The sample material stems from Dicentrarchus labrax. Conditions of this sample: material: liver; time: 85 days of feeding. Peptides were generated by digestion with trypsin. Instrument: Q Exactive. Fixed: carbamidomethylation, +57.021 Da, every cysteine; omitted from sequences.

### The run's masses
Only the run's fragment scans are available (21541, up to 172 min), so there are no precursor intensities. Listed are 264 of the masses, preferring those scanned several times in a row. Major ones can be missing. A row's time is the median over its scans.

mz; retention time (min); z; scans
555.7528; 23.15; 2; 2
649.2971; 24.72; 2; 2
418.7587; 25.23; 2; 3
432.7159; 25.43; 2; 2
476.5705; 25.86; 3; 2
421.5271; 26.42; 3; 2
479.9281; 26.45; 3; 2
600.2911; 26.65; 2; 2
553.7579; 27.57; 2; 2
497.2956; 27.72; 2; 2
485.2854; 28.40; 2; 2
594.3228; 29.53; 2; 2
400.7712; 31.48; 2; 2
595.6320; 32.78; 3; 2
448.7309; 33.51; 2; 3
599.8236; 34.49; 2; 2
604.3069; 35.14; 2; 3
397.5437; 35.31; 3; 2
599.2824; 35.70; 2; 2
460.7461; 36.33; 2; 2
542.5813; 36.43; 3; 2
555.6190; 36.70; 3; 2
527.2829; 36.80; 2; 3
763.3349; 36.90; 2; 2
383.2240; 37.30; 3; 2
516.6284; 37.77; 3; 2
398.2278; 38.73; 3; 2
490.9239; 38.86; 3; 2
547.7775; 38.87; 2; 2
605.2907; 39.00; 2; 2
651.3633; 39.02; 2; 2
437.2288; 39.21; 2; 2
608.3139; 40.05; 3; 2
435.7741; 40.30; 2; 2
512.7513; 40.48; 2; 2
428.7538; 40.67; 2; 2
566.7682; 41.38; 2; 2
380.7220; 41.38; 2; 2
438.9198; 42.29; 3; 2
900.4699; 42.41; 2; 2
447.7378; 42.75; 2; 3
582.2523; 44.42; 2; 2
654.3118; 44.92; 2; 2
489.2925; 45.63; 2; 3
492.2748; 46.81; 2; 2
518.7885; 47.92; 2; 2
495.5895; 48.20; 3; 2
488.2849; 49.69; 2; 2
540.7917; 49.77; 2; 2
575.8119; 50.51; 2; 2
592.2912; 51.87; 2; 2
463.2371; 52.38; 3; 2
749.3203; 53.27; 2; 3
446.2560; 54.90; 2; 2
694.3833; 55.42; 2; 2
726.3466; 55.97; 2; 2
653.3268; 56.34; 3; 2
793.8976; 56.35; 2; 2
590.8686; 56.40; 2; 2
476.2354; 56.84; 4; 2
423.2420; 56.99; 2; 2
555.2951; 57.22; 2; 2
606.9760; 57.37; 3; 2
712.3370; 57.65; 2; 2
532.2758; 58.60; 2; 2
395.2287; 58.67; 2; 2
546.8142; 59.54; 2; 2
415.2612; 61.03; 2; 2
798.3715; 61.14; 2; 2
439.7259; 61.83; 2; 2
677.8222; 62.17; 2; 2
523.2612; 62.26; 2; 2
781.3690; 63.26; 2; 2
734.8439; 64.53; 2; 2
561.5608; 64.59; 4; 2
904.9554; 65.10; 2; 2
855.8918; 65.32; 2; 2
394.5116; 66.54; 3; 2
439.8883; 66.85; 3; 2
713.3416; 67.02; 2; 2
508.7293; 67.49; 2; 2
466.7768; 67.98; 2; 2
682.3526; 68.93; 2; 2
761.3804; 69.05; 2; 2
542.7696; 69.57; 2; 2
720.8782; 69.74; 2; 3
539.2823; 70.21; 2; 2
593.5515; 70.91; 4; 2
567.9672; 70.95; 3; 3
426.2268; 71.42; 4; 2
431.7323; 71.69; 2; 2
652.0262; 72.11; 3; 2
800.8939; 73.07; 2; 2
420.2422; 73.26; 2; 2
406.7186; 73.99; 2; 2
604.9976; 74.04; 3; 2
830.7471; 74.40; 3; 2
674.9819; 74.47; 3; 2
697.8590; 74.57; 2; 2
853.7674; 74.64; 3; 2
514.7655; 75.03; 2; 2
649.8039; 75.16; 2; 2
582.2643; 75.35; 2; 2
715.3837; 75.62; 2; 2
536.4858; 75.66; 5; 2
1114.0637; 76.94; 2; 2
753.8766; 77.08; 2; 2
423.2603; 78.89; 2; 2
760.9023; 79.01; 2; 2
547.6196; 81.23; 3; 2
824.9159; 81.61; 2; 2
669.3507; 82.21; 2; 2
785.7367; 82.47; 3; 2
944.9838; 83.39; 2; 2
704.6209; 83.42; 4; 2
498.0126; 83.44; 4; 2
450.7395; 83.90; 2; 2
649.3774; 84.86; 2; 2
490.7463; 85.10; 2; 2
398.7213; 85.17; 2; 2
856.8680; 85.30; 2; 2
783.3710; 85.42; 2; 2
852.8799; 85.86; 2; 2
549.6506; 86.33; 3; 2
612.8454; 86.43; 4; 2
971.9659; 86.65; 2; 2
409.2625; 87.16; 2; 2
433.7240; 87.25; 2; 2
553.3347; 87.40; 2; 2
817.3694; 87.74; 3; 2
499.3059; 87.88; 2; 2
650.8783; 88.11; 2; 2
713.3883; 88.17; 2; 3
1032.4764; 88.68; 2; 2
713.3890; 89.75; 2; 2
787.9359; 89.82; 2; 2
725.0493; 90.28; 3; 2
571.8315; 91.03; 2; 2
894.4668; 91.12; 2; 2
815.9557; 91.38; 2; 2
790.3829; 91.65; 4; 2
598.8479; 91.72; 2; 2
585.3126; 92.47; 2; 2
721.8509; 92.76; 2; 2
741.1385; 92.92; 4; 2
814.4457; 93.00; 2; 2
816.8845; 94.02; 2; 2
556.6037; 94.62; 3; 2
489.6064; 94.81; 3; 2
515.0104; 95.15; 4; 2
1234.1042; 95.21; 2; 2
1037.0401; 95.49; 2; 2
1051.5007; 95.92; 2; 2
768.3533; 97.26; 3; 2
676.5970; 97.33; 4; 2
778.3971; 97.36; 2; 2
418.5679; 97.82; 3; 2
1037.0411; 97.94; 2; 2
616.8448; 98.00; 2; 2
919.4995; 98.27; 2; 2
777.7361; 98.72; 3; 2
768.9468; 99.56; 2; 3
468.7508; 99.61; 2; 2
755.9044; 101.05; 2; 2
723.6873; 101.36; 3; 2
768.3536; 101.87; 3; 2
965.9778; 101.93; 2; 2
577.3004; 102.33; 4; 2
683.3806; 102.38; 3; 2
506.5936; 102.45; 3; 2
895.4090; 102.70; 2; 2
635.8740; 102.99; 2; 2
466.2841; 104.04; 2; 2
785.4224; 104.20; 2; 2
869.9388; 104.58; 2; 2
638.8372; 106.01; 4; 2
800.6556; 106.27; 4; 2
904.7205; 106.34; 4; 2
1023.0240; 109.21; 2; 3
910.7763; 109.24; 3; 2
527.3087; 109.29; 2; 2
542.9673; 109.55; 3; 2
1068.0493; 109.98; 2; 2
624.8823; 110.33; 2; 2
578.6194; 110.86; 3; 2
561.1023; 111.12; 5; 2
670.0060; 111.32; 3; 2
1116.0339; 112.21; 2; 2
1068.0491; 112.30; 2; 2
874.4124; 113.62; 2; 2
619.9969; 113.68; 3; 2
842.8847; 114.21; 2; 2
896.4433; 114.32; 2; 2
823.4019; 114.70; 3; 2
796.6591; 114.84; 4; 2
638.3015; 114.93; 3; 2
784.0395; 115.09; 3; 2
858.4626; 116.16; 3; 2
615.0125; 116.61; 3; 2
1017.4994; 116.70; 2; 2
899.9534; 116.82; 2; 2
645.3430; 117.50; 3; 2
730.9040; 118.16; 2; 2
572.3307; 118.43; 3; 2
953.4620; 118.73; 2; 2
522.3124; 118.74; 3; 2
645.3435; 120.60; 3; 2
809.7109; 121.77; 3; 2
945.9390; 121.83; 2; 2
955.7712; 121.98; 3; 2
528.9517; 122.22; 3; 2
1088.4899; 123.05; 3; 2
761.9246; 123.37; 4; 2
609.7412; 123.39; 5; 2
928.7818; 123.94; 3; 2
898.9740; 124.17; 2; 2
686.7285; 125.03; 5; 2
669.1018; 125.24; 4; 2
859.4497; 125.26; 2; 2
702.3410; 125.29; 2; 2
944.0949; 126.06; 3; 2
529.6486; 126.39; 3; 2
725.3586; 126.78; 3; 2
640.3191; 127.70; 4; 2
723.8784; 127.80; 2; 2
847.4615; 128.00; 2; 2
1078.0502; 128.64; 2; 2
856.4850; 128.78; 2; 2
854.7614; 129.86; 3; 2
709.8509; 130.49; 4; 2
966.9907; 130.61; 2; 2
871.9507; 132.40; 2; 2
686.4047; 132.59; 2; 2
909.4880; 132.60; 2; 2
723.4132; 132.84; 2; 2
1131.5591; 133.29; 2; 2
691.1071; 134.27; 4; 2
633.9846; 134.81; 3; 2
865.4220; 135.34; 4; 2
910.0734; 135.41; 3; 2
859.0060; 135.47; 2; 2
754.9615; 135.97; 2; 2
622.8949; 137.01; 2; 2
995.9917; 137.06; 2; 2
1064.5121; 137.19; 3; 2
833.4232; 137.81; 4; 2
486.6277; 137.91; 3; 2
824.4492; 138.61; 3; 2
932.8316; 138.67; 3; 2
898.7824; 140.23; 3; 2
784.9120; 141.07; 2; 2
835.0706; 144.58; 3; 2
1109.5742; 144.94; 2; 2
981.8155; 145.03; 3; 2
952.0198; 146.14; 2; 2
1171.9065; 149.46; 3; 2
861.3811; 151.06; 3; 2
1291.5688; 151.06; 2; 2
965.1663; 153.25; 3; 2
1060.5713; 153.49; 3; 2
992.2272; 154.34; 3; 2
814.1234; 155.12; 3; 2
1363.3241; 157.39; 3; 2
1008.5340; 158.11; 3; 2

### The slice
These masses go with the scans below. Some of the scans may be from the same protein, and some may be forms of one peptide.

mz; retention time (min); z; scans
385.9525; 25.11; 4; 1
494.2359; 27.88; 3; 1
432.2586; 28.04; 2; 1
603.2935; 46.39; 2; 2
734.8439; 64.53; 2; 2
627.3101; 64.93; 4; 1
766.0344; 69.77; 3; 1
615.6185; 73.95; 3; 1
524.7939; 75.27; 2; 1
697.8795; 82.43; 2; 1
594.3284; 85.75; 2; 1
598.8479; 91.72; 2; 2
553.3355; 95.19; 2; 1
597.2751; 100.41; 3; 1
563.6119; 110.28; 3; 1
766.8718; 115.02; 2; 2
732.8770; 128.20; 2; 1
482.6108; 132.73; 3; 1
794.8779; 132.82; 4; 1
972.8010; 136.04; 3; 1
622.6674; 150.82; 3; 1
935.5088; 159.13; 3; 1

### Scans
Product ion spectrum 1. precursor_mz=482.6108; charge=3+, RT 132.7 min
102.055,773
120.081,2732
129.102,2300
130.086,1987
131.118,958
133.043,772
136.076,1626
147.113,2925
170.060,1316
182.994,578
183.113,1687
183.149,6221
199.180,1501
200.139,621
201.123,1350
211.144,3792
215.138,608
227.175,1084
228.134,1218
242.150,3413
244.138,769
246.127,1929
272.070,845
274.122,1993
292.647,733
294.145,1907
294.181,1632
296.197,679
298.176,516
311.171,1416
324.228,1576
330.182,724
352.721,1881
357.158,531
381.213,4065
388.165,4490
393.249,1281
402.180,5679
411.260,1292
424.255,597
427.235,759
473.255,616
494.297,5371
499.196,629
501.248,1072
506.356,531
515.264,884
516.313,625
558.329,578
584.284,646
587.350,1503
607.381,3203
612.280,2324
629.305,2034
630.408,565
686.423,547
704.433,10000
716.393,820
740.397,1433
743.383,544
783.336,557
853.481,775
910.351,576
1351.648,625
Fragment matches:
- y1 +K, 147.113
- y2 +F, 294.181
- y3 +S, 381.213
- y4 +L, 494.297
- y5 +I, 607.381
- y6 +P, 704.433
- y6^2, 352.721
- b2 +LQ, 242.150
- b3 +C, 402.180
- b4 +L, 515.264
- b5 +N, 629.305
- y1-H2O, 129.102
- y1-NH3, 130.086
- y6-H2O, 686.423
- b5-NH3, 612.280
- int LS-H2O, 183.113
- int IP-CO, 183.149
- int IL-CO, 199.180
- int LN-CO, 200.139
- int LS, 201.123
- int IP, 211.144
- int IL, 227.175
- int LN, 228.134
- int CL-CO, 246.127
- int CL, 274.122
- int IPI, 324.228
- int CLN, 388.165
- int PILS, 411.260
- int CLNI, 501.248
- int PILSF, 558.329
- immonium F, 120.081
- immonium C(cam), 133.043
Peptide candidates:
#1 LQCLNIPILSFK [0.99]
Protein: trypsin (A0A8P4K5A2)

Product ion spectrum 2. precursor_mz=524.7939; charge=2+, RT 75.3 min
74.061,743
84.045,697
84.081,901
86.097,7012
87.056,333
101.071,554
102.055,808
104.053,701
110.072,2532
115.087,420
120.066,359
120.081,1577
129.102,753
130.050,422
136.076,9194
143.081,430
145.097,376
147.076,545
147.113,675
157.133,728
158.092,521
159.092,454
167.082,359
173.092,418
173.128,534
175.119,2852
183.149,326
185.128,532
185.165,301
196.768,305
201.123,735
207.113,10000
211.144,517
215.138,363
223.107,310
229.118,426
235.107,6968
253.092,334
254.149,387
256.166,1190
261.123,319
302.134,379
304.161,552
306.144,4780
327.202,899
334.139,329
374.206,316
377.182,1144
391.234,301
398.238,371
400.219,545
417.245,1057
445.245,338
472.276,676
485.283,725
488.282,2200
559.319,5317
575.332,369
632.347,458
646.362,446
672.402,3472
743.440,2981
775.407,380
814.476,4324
Fragment matches:
- y1 +R, 175.119
- y2 +E, 304.161
- y3 +L, 417.245
- y4 +A, 488.282
- y5 +A, 559.319
- y6 +L, 672.402
- y7 +A, 743.440
- y8 +A, 814.476
- b2 +AY, 235.107
- b3 +A, 306.144
- b4 +A, 377.182
- y1-NH3, 158.092
- y3-NH3, 400.219
- a2, 207.113
- int AA-CO, 115.087
- int AA, 143.081
- int AL-CO, 157.133
- int AL, 185.128
- int AAL, 256.166
- int AALA, 327.202
- immonium E-H2O, 84.045
- immonium L/I, 86.097
- immonium E, 102.055
- immonium Y, 136.076
Peptide candidates:
#1 AYAALAALER [0.99]
Protein: Interleukin enhancer binding factor 3b (ilf3b, A0A8C4HCG3)

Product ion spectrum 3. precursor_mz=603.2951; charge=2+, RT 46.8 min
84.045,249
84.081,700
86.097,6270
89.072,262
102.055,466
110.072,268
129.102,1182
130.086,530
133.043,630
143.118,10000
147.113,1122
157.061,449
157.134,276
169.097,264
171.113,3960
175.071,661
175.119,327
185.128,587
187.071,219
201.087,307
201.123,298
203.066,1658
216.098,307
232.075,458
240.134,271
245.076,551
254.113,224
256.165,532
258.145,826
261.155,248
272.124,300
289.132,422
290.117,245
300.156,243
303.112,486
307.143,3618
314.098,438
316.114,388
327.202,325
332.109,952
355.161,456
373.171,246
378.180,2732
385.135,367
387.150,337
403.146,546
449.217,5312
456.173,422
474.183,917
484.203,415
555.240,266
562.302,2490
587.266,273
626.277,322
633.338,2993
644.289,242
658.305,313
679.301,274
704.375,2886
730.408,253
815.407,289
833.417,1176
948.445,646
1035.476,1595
Fragment matches:
- y1 +K, 147.113
- y2 +C, 307.143
- y3 +A, 378.180
- y4 +A, 449.217
- y5 +I, 562.302
- y6 +A, 633.338
- y7 +A, 704.375
- y8 +E, 833.417
- y9 +D, 948.445
- y10 +S, 1035.476
- b2 +GL, 171.113
- b3 +S, 258.145
- b4 +D, 373.171
- b7 +EAA, 644.289
- y1-H2O, 129.102
- y1-NH3, 130.086
- y2-H2O, 289.132
- y2-NH3, 290.117
- y8-H2O, 815.407
- b3-H2O, 240.134
- b4-H2O, 355.161
- b5-H2O, 484.203
- b6-H2O, 555.240
- b7-H2O, 626.277
- a2, 143.118
- int AI-CO, 157.134
- int SD-CO, 175.071
- int AI, 185.128
- int EA, 201.087
- int LS, 201.123
- int SD, 203.066
- int AC, 232.075
- int DE, 245.076
- int EAA-H2O, 254.113
- int AAI, 256.165
- int EAA, 272.124
- int AAC, 303.112
- int SDE-H2O, 314.098
- int DEA, 316.114
- int AAIA, 327.202
- int SDE, 332.109
- int DEAA, 387.150
- int SDEA, 403.146
- immonium E-H2O, 84.045
- immonium K-NH3, 84.081
- immonium L/I, 86.097
- immonium E, 102.055
- immonium C(cam), 133.043
Peptide candidates:
#1 GLSDEAAIAACK [0.99]
Protein: Lactoylglutathione lyase (LOC127352050, A0A8C4H2L1)

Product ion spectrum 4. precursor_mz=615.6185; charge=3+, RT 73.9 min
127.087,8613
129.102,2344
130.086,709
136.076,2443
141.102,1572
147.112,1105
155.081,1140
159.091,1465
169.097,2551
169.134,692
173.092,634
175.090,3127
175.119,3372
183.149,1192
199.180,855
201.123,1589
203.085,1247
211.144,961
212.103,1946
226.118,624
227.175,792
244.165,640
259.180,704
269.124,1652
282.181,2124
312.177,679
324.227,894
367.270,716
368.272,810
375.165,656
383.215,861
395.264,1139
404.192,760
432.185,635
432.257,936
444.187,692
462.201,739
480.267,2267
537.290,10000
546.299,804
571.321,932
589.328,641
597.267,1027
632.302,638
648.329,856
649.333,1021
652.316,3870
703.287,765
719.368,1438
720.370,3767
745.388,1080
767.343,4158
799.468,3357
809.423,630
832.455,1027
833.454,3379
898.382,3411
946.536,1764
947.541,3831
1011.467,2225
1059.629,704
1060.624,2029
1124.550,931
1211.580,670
Fragment matches:
- y1 +R, 175.119
- y2 +H, 312.177
- y4 +AP, 480.267
- y5 +G, 537.290
Peptide candidates:
#1 TPSDGSMPM(ox)PPPPGAPHR [0.40]
#2 TPSDGSM(ox)PMPPPPGAPHR [0.20]
The fragments leave the site open.
Protein: mitogen-activated protein kinase kinase kinase (map3k10, A0A8P4GDV3), if the peptide is right

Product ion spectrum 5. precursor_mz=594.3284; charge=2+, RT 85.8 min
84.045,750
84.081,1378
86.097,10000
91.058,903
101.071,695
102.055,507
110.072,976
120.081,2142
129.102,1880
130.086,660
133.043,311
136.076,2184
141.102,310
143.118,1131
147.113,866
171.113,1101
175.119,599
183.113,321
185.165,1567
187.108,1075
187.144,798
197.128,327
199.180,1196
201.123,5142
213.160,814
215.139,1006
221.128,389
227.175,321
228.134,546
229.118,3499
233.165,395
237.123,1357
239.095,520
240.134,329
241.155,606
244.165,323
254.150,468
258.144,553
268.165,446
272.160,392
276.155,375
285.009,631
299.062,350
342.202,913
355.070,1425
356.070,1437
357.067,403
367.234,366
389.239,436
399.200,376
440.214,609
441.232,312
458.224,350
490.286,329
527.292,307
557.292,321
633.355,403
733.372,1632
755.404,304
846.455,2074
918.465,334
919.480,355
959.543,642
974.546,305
Fragment matches:
- y1 +K, 147.113
- y2 +E, 276.155
- y3 +I, 389.239
- y4 +T, 490.286
- y6 +DQ, 733.372
- y7 +L, 846.455
- y8 +I, 959.543
- b2 +DL, 229.118
- b3 +I, 342.202
- y1-H2O, 129.102
- y1-NH3, 130.086
- y2-H2O, 258.144
- a2, 201.123
- int TI-CO, 187.144
- int TI-H2O, 197.128
- int LI-CO, 199.180
- int TI, 215.139
- int LI, 227.175
- int LDQT, 458.224
- immonium E-H2O, 84.045
- immonium K-NH3, 84.081
- immonium L/I, 86.097
- immonium Q, 101.071
- immonium E, 102.055
Peptide candidates:
#1 DLILDQTIEK [0.99]
Protein: Protein numb homolog (numb, A0A8C4GPU9)

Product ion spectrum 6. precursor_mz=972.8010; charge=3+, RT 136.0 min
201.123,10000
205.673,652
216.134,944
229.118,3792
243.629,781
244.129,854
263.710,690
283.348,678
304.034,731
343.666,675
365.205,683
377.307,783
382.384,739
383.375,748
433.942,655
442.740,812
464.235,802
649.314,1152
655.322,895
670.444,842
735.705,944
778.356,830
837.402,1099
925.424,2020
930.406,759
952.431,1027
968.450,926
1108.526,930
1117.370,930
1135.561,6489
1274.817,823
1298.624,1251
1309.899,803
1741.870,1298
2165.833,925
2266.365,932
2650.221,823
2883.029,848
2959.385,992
Fragment matches: none made
Peptide candidates: unidentified

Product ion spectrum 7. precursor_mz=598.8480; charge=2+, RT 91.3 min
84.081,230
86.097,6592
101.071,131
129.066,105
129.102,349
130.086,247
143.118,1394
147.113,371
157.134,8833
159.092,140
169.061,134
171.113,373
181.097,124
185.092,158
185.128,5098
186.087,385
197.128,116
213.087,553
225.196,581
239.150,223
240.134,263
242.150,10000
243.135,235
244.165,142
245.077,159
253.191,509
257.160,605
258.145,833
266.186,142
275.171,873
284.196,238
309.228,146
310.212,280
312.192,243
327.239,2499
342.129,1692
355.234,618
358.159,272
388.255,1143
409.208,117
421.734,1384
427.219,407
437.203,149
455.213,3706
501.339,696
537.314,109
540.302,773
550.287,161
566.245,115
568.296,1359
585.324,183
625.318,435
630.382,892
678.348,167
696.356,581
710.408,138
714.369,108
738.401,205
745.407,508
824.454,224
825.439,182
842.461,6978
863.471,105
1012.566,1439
Fragment matches:
- y1 +K, 147.113
- y2 +Q, 275.171
- y3 +I, 388.255
- y4 +L, 501.339
- y5 +E, 630.382
- y6 +D, 745.407
- y7 +P, 842.461
- y7^2, 421.734
- y9 +GL, 1012.566
- b2 +AI, 185.128
- b3 +G, 242.150
- b4 +L, 355.234
- b7 +PDE, 696.356
- y1-H2O, 129.102
- y1-NH3, 130.086
- y2-H2O, 257.160
- y2-NH3, 258.145
- y7-H2O, 824.454
- y7-NH3, 825.439
- b7-H2O, 678.348
- a2, 157.134
- a4, 327.239
- int IG-CO, 143.118
- int IG, 171.113
- int PD-CO, 185.092
- int PD, 213.087
- int EL, 243.135
- int DE, 245.077
- int IGL, 284.196
- int PDE, 342.129
- int DEL, 358.159
- int LPDE, 455.213
- int PDELI, 568.296
- immonium K-NH3, 84.081
- immonium L/I, 86.097
- immonium Q, 101.071
Peptide candidates:
#1 AIGLPDELIQK [0.99]
Protein: Fatty acid-binding protein, liver (LOC127376399, A0A8P4KIZ9)

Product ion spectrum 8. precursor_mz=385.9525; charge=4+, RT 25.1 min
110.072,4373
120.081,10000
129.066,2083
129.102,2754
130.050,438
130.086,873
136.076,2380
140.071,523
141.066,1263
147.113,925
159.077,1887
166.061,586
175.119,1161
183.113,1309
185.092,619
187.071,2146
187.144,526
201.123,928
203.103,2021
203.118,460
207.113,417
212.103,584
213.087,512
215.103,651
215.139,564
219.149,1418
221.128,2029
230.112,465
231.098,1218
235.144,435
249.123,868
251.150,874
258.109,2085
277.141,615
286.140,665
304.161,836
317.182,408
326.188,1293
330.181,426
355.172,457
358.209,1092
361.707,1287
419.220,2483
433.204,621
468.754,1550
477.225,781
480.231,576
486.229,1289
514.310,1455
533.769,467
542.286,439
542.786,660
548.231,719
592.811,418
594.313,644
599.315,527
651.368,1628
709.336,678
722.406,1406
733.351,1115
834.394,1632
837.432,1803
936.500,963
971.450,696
Fragment matches:
- y1 +K, 147.113
- y3 +PN, 358.209
- y4 +R, 514.310
- y5 +H, 651.368
- y5^2, 326.188
- y6 +A, 722.406
- y6^2, 361.707
- y7 +D, 837.432
- y7^2, 419.220
- y8 +V, 936.500
- y8^2, 468.754
- y9^2 +F, 542.286
- y10^2 +T, 592.811
- b2 +AG, 129.066
- b3 +E, 258.109
- y1-H2O, 129.102
- y1-NH3, 130.086
- a3, 230.112
- int GE-CO, 159.077
- int VT-H2O, 183.113
- int GE, 187.071
- int VT, 201.123
- int PN, 212.103
- int VD, 215.103
- int TF-CO, 221.128
- int TF, 249.123
- int GEV, 286.140
- int DAHR, 480.231
- immonium H, 110.072
- immonium F, 120.081
Peptide candidates:
#1 AGEVTFVDAHRPNK [0.99]
Protein: Serine/arginine-rich splicing factor 5 (srsf5a, A0A8P4KME3)

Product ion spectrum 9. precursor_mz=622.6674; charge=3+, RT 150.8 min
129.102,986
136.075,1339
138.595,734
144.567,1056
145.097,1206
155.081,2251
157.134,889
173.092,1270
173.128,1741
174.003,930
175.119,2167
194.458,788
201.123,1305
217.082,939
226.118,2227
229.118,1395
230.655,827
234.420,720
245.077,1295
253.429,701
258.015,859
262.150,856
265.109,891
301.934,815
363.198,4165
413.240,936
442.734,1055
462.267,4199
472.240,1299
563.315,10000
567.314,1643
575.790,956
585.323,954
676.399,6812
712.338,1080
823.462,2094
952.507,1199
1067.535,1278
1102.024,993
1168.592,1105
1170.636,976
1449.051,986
Fragment matches:
- y1 +R, 175.119
- y2 +S, 262.150
- y3 +T, 363.198
- y4 +V, 462.267
- y5 +T, 563.315
- y6 +L, 676.399
- y7 +F, 823.462
- y8 +E, 952.507
- y9 +D, 1067.535
- y10 +T, 1168.592
- b2 +AT, 173.092
- b5 +ALD, 472.240
- b6 +L, 585.323
- y10-H2O^2, 575.790
- b2-H2O, 155.081
- b3-H2O, 226.118
- b6-H2O, 567.314
- a2, 145.097
- int TV-CO, 173.128
- int TV, 201.123
- int TD, 217.082
- int LD, 229.118
- int DE, 245.077
- int ALDL, 413.240
Peptide candidates:
#1 ATALDLLTDEFLTVTSR [0.99]
Protein: mitogen-activated protein kinase kinase kinase (map3k5, A0A8C4DGR5)

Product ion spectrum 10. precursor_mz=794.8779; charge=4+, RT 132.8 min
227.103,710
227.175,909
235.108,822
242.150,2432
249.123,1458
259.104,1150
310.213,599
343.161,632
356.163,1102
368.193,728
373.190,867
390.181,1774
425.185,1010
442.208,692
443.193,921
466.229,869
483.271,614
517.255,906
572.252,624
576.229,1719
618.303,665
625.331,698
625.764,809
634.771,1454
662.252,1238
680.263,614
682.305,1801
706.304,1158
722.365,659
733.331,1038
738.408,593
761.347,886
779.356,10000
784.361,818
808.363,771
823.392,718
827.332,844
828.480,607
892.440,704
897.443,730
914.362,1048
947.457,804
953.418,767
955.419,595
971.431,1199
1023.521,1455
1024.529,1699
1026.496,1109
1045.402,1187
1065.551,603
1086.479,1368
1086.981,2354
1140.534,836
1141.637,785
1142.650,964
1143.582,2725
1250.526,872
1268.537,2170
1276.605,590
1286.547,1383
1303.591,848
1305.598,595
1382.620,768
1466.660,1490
Fragment matches:
- y4, 466.229
- y6 +SE, 682.305
- y7 +P, 779.356
- y7^2, 390.181
- y8 +L, 892.440
- b4, 483.271
- b7 +GDE, 784.361
- b8 +L, 897.443
- b9 +E, 1026.496
- b10 +N, 1140.534
- b11 +Y, 1303.591
- b12 +Y, 1466.660
- b18^2, 1086.479
- y7-H2O, 761.347
- int PSEFD, 576.229
- b18^2 M+1, 1086.981
Peptide candidates:
#1 VFVHGDELENYYKEFDADILPSEFDGK [0.90]
Protein: Retinaldehyde binding protein 1b (rlbp1b, A0A8C4GFL1)

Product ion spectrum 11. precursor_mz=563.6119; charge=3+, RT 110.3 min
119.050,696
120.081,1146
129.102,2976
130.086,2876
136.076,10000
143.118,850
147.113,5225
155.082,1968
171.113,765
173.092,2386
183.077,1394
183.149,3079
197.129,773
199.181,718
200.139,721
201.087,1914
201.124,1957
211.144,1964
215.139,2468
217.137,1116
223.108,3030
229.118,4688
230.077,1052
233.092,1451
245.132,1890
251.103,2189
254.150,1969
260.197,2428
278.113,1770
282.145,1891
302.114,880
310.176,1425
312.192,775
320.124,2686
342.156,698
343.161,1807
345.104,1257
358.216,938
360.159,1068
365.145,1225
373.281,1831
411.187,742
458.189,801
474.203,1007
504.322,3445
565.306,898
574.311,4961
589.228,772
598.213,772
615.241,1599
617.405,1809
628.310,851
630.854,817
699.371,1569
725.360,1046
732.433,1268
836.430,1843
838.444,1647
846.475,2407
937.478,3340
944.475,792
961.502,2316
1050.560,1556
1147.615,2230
Fragment matches:
- y1 +K, 147.113
- y2 +I, 260.197
- y3 +L, 373.281
- y4 +M, 504.322
- y5 +I, 617.405
- y6 +D, 732.433
- y7 +N, 846.475
- y8 +D, 961.502
- b2 +YS, 251.103
- b5 +SYN, 615.241
- y1-H2O, 129.102
- y1-NH3, 130.086
- y8-NH3, 944.475
- b2-H2O, 233.092
- b3-H2O, 320.124
- b5-NH3, 598.213
- a2, 223.108
- int NID, 343.161
- int DND, 345.104
- int IML, 358.216
- int DIM, 360.159
- int SYN, 365.145
- int IDND, 458.189
- int NDIM, 474.203
- immonium Y, 136.076
Peptide candidates:
#1 YSSYNIDNDIMLIK [0.99]
Protein: trypsin (A0A8P4K5A2)
Likely also present: EAVELPLTHFELYK [z=3] - b2 201.087, y2 310.176, y5 699.371, y6 836.430, y7 937.478, y8 1050.560, y9 1147.615

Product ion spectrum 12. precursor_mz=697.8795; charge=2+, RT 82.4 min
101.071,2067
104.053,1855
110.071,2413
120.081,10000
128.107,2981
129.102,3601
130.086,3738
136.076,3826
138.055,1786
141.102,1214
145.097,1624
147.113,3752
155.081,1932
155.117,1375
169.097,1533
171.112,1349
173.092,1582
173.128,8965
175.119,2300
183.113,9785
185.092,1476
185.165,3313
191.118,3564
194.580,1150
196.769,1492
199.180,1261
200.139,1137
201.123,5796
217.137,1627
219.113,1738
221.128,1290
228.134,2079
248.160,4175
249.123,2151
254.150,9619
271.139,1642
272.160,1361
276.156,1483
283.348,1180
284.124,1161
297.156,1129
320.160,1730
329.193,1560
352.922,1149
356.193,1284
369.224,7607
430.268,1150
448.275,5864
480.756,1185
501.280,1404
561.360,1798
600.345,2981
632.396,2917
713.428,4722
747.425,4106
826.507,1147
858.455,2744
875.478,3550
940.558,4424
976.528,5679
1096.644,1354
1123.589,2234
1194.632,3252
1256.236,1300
Fragment matches:
- y1 +K, 147.113
- y2 +T, 248.160
- y4 +SL, 448.275
- y5 +I, 561.360
- y6 +A, 632.396
- y7 +D, 747.425
- y8 +Q, 875.478
- y9 +T, 976.528
- y10 +F, 1123.589
- y11 +A, 1194.632
- b2 +VT, 201.123
- b3 +A, 272.160
- y1-H2O, 129.102
- y1-NH3, 130.086
- y4-H2O, 430.268
- y8-NH3, 858.455
- b2-H2O, 183.113
- b3-H2O, 254.150
- a2, 173.128
- int TA-CO, 145.097
- int TA-H2O, 155.081
- int TA, 173.092
- int AF-CO, 191.118
- int AF, 219.113
- int FT-CO, 221.128
- int FT, 249.123
- int TAF, 320.160
- immonium Q, 101.071
- immonium F, 120.081
Peptide candidates:
#1 VTAFTQDAISLTK [0.99]
Protein: Interferon-induced GTP-binding protein Mx (Q3L897)

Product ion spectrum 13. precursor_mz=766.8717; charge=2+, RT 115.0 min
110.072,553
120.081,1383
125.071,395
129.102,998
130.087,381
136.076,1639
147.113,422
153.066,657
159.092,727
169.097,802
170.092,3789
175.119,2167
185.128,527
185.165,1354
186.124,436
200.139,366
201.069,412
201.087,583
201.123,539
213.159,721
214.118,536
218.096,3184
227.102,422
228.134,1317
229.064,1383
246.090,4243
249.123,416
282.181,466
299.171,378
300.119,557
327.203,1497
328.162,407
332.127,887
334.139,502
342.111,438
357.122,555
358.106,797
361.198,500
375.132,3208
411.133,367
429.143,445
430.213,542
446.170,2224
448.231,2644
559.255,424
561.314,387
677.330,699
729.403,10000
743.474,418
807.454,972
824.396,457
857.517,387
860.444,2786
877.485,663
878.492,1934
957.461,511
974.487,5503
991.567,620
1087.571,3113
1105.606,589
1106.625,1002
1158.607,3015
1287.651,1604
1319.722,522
Fragment matches:
- y1 +R, 175.119
- y2 +W, 361.198
- y3 +S, 448.231
- y4 +I, 561.314
- y6 +PA, 729.403
- y7 +M, 860.444
- y8 +N, 974.487
- y9 +L, 1087.571
- y10 +A, 1158.607
- y11 +E, 1287.651
- b2 +NM, 246.090
- b3 +E, 375.132
- b4 +A, 446.170
- b5 +L, 559.255
- y8-NH3, 957.461
- b2-NH3, 229.064
- b3-H2O, 357.122
- b3-NH3, 358.106
- b4-NH3, 429.143
- a2, 218.096
- int PA, 169.097
- int AL, 185.128
- int LN-CO, 200.139
- int EA, 201.087
- int IS, 201.123
- int LN, 228.134
- int PAI, 282.181
- int ALN, 299.171
- int MEA, 332.127
- int ALNM, 430.213
- immonium W, 159.092
Peptide candidates:
#1 NMEALNMPAISWR [0.99]
Protein: Catenin alpha-1 (A0A8C4HU34)

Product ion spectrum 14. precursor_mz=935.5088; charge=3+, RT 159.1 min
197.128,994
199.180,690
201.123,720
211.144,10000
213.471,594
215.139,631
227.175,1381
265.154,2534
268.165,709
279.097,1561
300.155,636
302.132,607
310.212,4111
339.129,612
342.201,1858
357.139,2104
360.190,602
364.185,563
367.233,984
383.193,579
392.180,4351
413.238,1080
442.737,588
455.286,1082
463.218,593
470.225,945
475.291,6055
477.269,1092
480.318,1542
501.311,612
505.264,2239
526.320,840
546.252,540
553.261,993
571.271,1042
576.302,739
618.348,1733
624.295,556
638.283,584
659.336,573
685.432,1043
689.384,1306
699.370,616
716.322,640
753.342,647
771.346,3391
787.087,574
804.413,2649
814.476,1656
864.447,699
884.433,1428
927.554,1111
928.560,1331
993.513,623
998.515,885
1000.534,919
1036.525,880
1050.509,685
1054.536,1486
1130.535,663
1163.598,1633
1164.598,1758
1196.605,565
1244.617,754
Fragment matches: none made
Peptide candidates: unknown

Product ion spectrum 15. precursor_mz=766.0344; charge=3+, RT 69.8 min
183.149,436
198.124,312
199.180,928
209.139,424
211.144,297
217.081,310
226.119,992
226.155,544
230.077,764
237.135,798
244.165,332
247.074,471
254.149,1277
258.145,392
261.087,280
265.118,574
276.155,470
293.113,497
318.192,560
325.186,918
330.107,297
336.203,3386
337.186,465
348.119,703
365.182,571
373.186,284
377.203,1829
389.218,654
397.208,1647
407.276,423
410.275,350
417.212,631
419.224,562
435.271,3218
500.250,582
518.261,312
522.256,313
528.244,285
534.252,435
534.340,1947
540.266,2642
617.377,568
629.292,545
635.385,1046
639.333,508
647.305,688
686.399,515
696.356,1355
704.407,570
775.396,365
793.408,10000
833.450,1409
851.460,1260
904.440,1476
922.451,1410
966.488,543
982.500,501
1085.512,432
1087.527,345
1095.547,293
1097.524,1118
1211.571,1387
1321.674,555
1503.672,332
Fragment matches:
- y2 +EK, 276.155
- y3 +T, 377.203
- y4 +Y, 540.266
- y5 +V, 639.333
- y6 +G, 696.356
- y7 +P, 793.408
- y7^2, 397.208
- y8 +E, 922.451
- y9 +Y, 1085.512
- b3 +VVH, 336.203
- b4 +V, 435.271
- b5 +V, 534.340
- b6 +T, 635.385
- b8 +SE, 851.460
- b9 +M, 982.500
- b10 +D, 1097.524
- b11 +N, 1211.571
- b13 +YE, 1503.672
- y2-H2O, 258.145
- y4-H2O, 522.256
- y7-H2O, 775.396
- y8-H2O, 904.440
- y9-H2O^2, 534.252
- b6-H2O, 617.377
- b7-H2O, 704.407
- b8-H2O, 833.450
- a4, 407.276
- int VH-CO, 209.139
- int SE, 217.081
- int DN, 230.077
- int VH, 237.135
- int MD, 247.074
- int PGV, 254.149
- int YT, 265.118
- int YE, 293.113
- int SEM, 348.119
- int PGVY, 417.212
- int PGVYT, 518.261
- int PGVYTE, 647.305
Peptide candidates:
#1 VVHVVTSEMDNYEPGVYTEK [0.99]
Protein: Catenin alpha-1 (A0A8C4HU34)

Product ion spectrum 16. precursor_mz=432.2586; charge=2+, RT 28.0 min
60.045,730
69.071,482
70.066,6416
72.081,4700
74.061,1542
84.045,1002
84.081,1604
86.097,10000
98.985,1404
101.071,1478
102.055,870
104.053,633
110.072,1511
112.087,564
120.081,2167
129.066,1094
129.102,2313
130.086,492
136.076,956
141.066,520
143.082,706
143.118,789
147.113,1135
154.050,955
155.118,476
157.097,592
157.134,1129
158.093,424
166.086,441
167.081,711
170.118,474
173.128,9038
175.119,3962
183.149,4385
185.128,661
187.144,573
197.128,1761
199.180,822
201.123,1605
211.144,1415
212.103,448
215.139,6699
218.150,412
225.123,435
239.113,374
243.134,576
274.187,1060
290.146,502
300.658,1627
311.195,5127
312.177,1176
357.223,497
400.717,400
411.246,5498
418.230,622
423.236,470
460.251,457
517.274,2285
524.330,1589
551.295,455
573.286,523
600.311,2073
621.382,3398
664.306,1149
Fragment matches:
- y1 +R, 175.119
- y2 +H, 312.177
- y3 +V, 411.246
- y4 +I, 524.330
- y5 +P, 621.382
- y5^2, 311.195
- b2 +EI, 243.134
- y1-NH3, 158.093
- b2-H2O, 225.123
- a1, 102.055
- a2, 215.139
- int IP-CO, 183.149
- int IP, 211.144
- immonium P, 70.066
- immonium V, 72.081
- immonium E-H2O, 84.045
- immonium L/I, 86.097
- immonium H, 110.072
- immonium R-NH3, 112.087
Peptide candidates:
#1 EIPIVHR [0.80]
#2 ELPLVHR [0.10]
These differ only by I and L, which have the same mass.
Protein: Signal peptidase complex catalytic subunit SEC11 (sec11a, A0A8P4GSF5)

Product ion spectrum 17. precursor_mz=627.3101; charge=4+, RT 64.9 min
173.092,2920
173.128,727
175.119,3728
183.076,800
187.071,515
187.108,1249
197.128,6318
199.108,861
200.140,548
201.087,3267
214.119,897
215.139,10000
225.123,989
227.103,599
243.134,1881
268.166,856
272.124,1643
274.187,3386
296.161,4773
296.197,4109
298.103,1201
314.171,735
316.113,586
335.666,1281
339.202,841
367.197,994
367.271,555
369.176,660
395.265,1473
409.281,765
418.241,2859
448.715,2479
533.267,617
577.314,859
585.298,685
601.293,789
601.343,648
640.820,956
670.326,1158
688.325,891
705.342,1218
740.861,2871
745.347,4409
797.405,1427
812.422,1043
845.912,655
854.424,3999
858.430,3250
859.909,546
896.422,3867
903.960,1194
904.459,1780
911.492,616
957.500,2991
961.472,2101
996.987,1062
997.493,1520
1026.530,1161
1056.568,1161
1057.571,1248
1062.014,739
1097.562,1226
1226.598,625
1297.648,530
Fragment matches:
- y1 +R, 175.119
- y3 +KD, 418.241
- y4 +D, 533.267
- y5 +H, 670.326
- y5^2, 335.666
- y7 +PE, 896.422
- y7^2, 448.715
- y10^2 +LRD, 640.820
- y11^2 +E, 705.342
- y12^2 +A, 740.861
- y13^2 +L, 797.405
- y15^2 +VN, 903.960
- y16^2 +D, 961.472
- y17^2 +A, 996.987
- b2 +EI, 243.134
- b3 +A, 314.171
- b12, 1226.598
- b16^2, 854.424
- b2-H2O, 225.123
- b3-H2O, 296.161
- b4-H2O, 367.197
- b16-NH3^2, 845.912
- a2, 215.139
- int AE-CO, 173.092
- int AE-H2O, 183.076
- int AD, 187.071
- int PE-CO, 199.108
- int AE, 201.087
- int VN, 214.119
- int PE, 227.103
- int AAE, 272.124
- int EAD-H2O, 298.103
- int EAD, 316.113
- y15^2 M+1, 904.459
- y17^2 M+1, 997.493
Peptide candidates:
#1 EIAAEADVNLAELRDPEHDKDR [0.99]
Protein: Cytochrome b-c1 complex subunit Rieske, mitochondrial (uqcrfs1, A0A8C4HR65)

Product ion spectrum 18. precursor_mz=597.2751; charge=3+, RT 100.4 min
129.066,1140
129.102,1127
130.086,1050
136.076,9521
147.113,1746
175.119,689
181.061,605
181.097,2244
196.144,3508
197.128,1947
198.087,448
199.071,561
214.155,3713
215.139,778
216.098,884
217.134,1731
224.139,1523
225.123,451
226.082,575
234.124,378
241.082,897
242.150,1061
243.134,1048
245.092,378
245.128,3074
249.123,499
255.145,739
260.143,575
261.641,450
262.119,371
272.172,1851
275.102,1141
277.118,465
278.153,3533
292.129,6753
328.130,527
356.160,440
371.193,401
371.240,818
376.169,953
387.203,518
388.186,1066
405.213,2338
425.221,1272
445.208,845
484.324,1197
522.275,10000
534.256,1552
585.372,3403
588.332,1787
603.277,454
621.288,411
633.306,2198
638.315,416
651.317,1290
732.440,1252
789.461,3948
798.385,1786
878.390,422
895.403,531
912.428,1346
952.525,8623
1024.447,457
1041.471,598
Fragment matches:
- y1 +K, 147.113
- y2 +M, 278.153
- y3 +F, 425.221
- y4 +P, 522.275
- y4^2, 261.641
- y5 +E, 651.317
- y6 +F, 798.385
- y7 +N, 912.428
- y8 +E, 1041.471
- b2 +YQ, 292.129
- b3 +L, 405.213
- b4 +E, 534.256
- b5 +S, 621.288
- b7 +QE, 878.390
- y1-H2O, 129.102
- y1-NH3, 130.086
- y2-H2O, 260.143
- y5-H2O, 633.306
- y7-NH3, 895.403
- y8-NH3, 1024.447
- b2-NH3, 275.102
- b3-H2O, 387.203
- b3-NH3, 388.186
- b5-H2O, 603.277
- int SQ-H2O, 198.087
- int QL-CO, 214.155
- int LE-CO, 215.139
- int SQ, 216.098
- int PF-CO, 217.134
- int LE-H2O, 225.123
- int NF-CO, 234.124
- int QL, 242.150
- int LE, 243.134
- int PF, 245.128
- int FE-CO, 249.123
- int NF, 262.119
- int FE, 277.118
- int QLE, 371.193
- int PFM, 376.169
- immonium Y, 136.076
Peptide candidates:
#1 YQLESQENFEPFMK [0.99]
Protein: Fatty acid-binding protein, liver (LOC127376399, A0A8P4KIZ9)

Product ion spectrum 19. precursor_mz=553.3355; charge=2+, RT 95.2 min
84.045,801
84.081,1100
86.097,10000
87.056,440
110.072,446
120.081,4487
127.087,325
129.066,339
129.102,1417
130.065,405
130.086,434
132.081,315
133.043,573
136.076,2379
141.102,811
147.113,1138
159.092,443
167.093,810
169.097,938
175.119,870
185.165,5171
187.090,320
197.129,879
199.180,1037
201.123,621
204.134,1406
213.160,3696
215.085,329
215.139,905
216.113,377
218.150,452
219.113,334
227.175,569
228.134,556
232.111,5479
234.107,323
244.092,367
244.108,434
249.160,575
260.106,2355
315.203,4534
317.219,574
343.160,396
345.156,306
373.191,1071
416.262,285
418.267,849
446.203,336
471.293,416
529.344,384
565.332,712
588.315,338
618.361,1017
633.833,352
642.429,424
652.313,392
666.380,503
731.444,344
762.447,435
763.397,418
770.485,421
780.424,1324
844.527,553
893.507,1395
Fragment matches:
- y1 +K, 147.113
- y2 +G, 204.134
- y3 +I, 317.219
- y4 +T, 418.267
- y5 +F, 565.332
- y6 +T, 666.380
- y7 +N, 780.424
- y8 +I, 893.507
- b2 +VL, 213.160
- y1-H2O, 129.102
- y1-NH3, 130.086
- y7-NH3, 763.397
- a2, 185.165
- int TI-H2O, 197.129
- int LI-CO, 199.180
- int TI, 215.139
- int LI, 227.175
- int IN, 228.134
- immonium K-NH3, 84.081
- immonium L/I, 86.097
- immonium N, 87.056
- immonium F, 120.081
Peptide candidates:
#1 VLINTFTIGK [0.99]
Protein: Fatty acid-binding protein, liver (LOC127376399, A0A8P4KIZ9)

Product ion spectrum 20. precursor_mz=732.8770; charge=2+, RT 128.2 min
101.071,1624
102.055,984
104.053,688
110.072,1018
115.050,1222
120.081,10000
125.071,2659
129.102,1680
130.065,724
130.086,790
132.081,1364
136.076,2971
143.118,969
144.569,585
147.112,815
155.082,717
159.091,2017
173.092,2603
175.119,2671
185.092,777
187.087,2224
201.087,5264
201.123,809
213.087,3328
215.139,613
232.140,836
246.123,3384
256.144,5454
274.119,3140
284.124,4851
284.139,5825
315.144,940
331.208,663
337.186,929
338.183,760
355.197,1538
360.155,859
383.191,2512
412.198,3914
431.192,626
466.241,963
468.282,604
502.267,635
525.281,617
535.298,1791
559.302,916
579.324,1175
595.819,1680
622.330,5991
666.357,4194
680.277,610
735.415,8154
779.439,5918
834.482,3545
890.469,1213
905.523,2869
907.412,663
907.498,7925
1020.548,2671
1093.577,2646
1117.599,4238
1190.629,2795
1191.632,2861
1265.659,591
Fragment matches:
- y1 +R, 175.119
- y2 +G, 232.140
- y3 +V, 331.208
- y5 +GF, 535.298
- y6 +S, 622.330
- y7 +L, 735.415
- y8 +V, 834.482
- y9 +A, 905.523
- y10 +D, 1020.548
- y11 +P, 1117.599
- y11^2, 559.302
- b2 +AE, 201.087
- y10-NH3^2, 502.267
- a2, 173.092
- int PDA, 284.124
- int FPD, 360.155
- int PDAV, 383.191
- int FPDA, 431.192
- immonium E, 102.055
- immonium F, 120.081
Peptide candidates:
#1 AEFPDAVLSGFVGR [0.99]
Protein: Selenoprotein W, 2b (A0A8C4EZZ1)

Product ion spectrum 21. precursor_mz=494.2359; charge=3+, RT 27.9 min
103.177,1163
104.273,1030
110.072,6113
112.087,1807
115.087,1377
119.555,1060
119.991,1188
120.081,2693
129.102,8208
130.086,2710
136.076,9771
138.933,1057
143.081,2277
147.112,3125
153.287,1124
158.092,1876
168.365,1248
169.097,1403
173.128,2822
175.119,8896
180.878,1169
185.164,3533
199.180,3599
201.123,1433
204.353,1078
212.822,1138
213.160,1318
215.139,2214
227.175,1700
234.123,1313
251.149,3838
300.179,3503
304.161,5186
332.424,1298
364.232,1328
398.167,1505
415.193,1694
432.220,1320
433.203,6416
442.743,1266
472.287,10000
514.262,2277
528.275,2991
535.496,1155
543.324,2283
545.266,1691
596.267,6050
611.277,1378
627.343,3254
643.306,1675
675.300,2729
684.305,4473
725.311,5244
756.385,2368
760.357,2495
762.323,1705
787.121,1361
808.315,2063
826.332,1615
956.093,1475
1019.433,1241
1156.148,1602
Fragment matches:
- y1 +R, 175.119
- y2 +E, 304.161
- y3 +E, 433.203
- y4 +Y, 596.267
- y5 +E, 725.311
- y10^2, 684.305
- b4, 528.275
- b5 +V, 627.343
- b6 +E, 756.385
- y1-NH3, 158.092
- y3-H2O, 415.193
- y9-NH3^2, 611.277
- y10-H2O^2, 675.300
- a2, 215.139
- int EREV, 514.262
- immonium R-NH3, 112.087
- immonium Y, 136.076
Peptide candidates:
#1 IEREVEEYEER [0.99]
Protein: Interferon-induced GTP-binding protein Mx (Q3L897)

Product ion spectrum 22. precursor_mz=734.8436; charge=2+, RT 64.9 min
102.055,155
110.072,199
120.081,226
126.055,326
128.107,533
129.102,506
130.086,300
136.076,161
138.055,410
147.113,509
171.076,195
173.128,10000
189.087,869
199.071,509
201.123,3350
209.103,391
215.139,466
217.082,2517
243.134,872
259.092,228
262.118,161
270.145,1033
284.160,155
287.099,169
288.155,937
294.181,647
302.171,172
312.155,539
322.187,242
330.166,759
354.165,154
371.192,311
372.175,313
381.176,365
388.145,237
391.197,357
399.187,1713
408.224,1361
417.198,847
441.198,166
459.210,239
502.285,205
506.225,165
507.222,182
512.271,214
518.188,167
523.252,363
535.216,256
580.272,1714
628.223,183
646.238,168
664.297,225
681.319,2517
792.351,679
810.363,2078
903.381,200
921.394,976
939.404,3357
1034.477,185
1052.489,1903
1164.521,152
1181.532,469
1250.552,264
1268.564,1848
Fragment matches:
- y1 +K, 147.113
- y2 +F, 294.181
- y3 +N, 408.224
- y4 +D, 523.252
- y5 +G, 580.272
- y6 +T, 681.319
- y7 +E, 810.363
- y8 +E, 939.404
- y9 +I, 1052.489
- y10 +E, 1181.532
- y11 +S, 1268.564
- b2 +SI, 201.123
- b3 +S, 288.155
- b4 +E, 417.198
- y1-H2O, 129.102
- y1-NH3, 130.086
- y3-NH3, 391.197
- y4-NH3, 506.225
- y6-NH3, 664.297
- y7-H2O, 792.351
- y8-H2O, 921.394
- y9-H2O, 1034.477
- y11-H2O, 1250.552
- b3-H2O, 270.145
- b4-H2O, 399.187
- b5-H2O, 512.271
- a2, 173.128
- int SE-CO, 189.087
- int SE-H2O, 199.071
- int EI-CO, 215.139
- int SE, 217.082
- int EI, 243.134
- int EE, 259.092
- int NF, 262.118
- int GDN, 287.099
- int ISE-H2O, 312.155
- int ISE, 330.166
- int EIE-H2O, 354.165
- int EIE, 372.175
- int TGDN, 388.145
- int SEIE, 459.210
- immonium E, 102.055
- immonium F, 120.081
Peptide candidates:
#1 SISEIEETGDNFK [0.99]
Protein: Fatty acid-binding protein, liver (LOC127376399, A0A8P4KIZ9)

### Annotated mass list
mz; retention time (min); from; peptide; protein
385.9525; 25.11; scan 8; AGEVTFVDAHRPNK; srsf5a
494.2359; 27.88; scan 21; IEREVEEYEER; Interferon-induced GTP-binding protein Mx (Q3L897)
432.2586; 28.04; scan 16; EIPIVHR (I or L uncertain); sec11a
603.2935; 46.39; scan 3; GLSDEAAIAACK; Lactoylglutathione lyase (A0A8C4H2L1)
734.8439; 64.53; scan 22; SISEIEETGDNFK; Fatty acid-binding protein, liver (A0A8P4KIZ9)
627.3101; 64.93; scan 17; EIAAEADVNLAELRDPEHDKDR; uqcrfs1
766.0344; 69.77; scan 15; VVHVVTSEMDNYEPGVYTEK; Catenin alpha-1 (A0A8C4HU34)
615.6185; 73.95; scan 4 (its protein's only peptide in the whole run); TPSDGSMPM(ox)PPPPGAPHR (only a guess); map3k10, if the peptide is right (rests on one peptide)
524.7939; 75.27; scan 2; AYAALAALER; ilf3b
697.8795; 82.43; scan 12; VTAFTQDAISLTK; Interferon-induced GTP-binding protein Mx (Q3L897)
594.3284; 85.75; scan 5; DLILDQTIEK; numb
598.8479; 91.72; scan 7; AIGLPDELIQK; Fatty acid-binding protein, liver (A0A8P4KIZ9)
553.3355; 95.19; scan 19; VLINTFTIGK; Fatty acid-binding protein, liver (A0A8P4KIZ9)
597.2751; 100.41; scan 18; YQLESQENFEPFMK; Fatty acid-binding protein, liver (A0A8P4KIZ9)
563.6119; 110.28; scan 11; YSSYNIDNDIMLIK; trypsin (A0A8P4K5A2)
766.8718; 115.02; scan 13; NMEALNMPAISWR; Catenin alpha-1 (A0A8C4HU34)
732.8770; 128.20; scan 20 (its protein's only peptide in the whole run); AEFPDAVLSGFVGR; Selenoprotein W, 2b (A0A8C4EZZ1) (rests on one peptide)
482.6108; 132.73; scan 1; LQCLNIPILSFK; trypsin (A0A8P4K5A2)
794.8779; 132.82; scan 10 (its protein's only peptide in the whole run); VFVHGDELENYYKEFDADILPSEFDGK; rlbp1b (rests on one peptide)
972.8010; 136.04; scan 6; unknown; -
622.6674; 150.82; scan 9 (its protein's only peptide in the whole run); ATALDLLTDEFLTVTSR; map3k5 (rests on one peptide)
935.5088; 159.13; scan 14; unknown; -

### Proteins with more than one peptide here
- Scans 1 and 11: 2 peptides of trypsin (A0A8P4K5A2). These scans cover residues 88-101 and 146-157 of its 234 residues.
- Scans 7, 18, 19 and 22: 4 peptides of Fatty acid-binding protein, liver (LOC127376399, A0A8P4KIZ9). These scans cover residues 7-31, 37-49 and 58-67 of its 127 residues.
- Scans 12 and 21: 2 peptides of Interferon-induced GTP-binding protein Mx (Q3L897). These scans cover residues 342-354 and 392-402 of its 626 residues.
- Scans 13 and 15: 2 peptides of Catenin alpha-1 (A0A8C4HU34). These scans cover residues 560-579 and 868-880 of its 927 residues.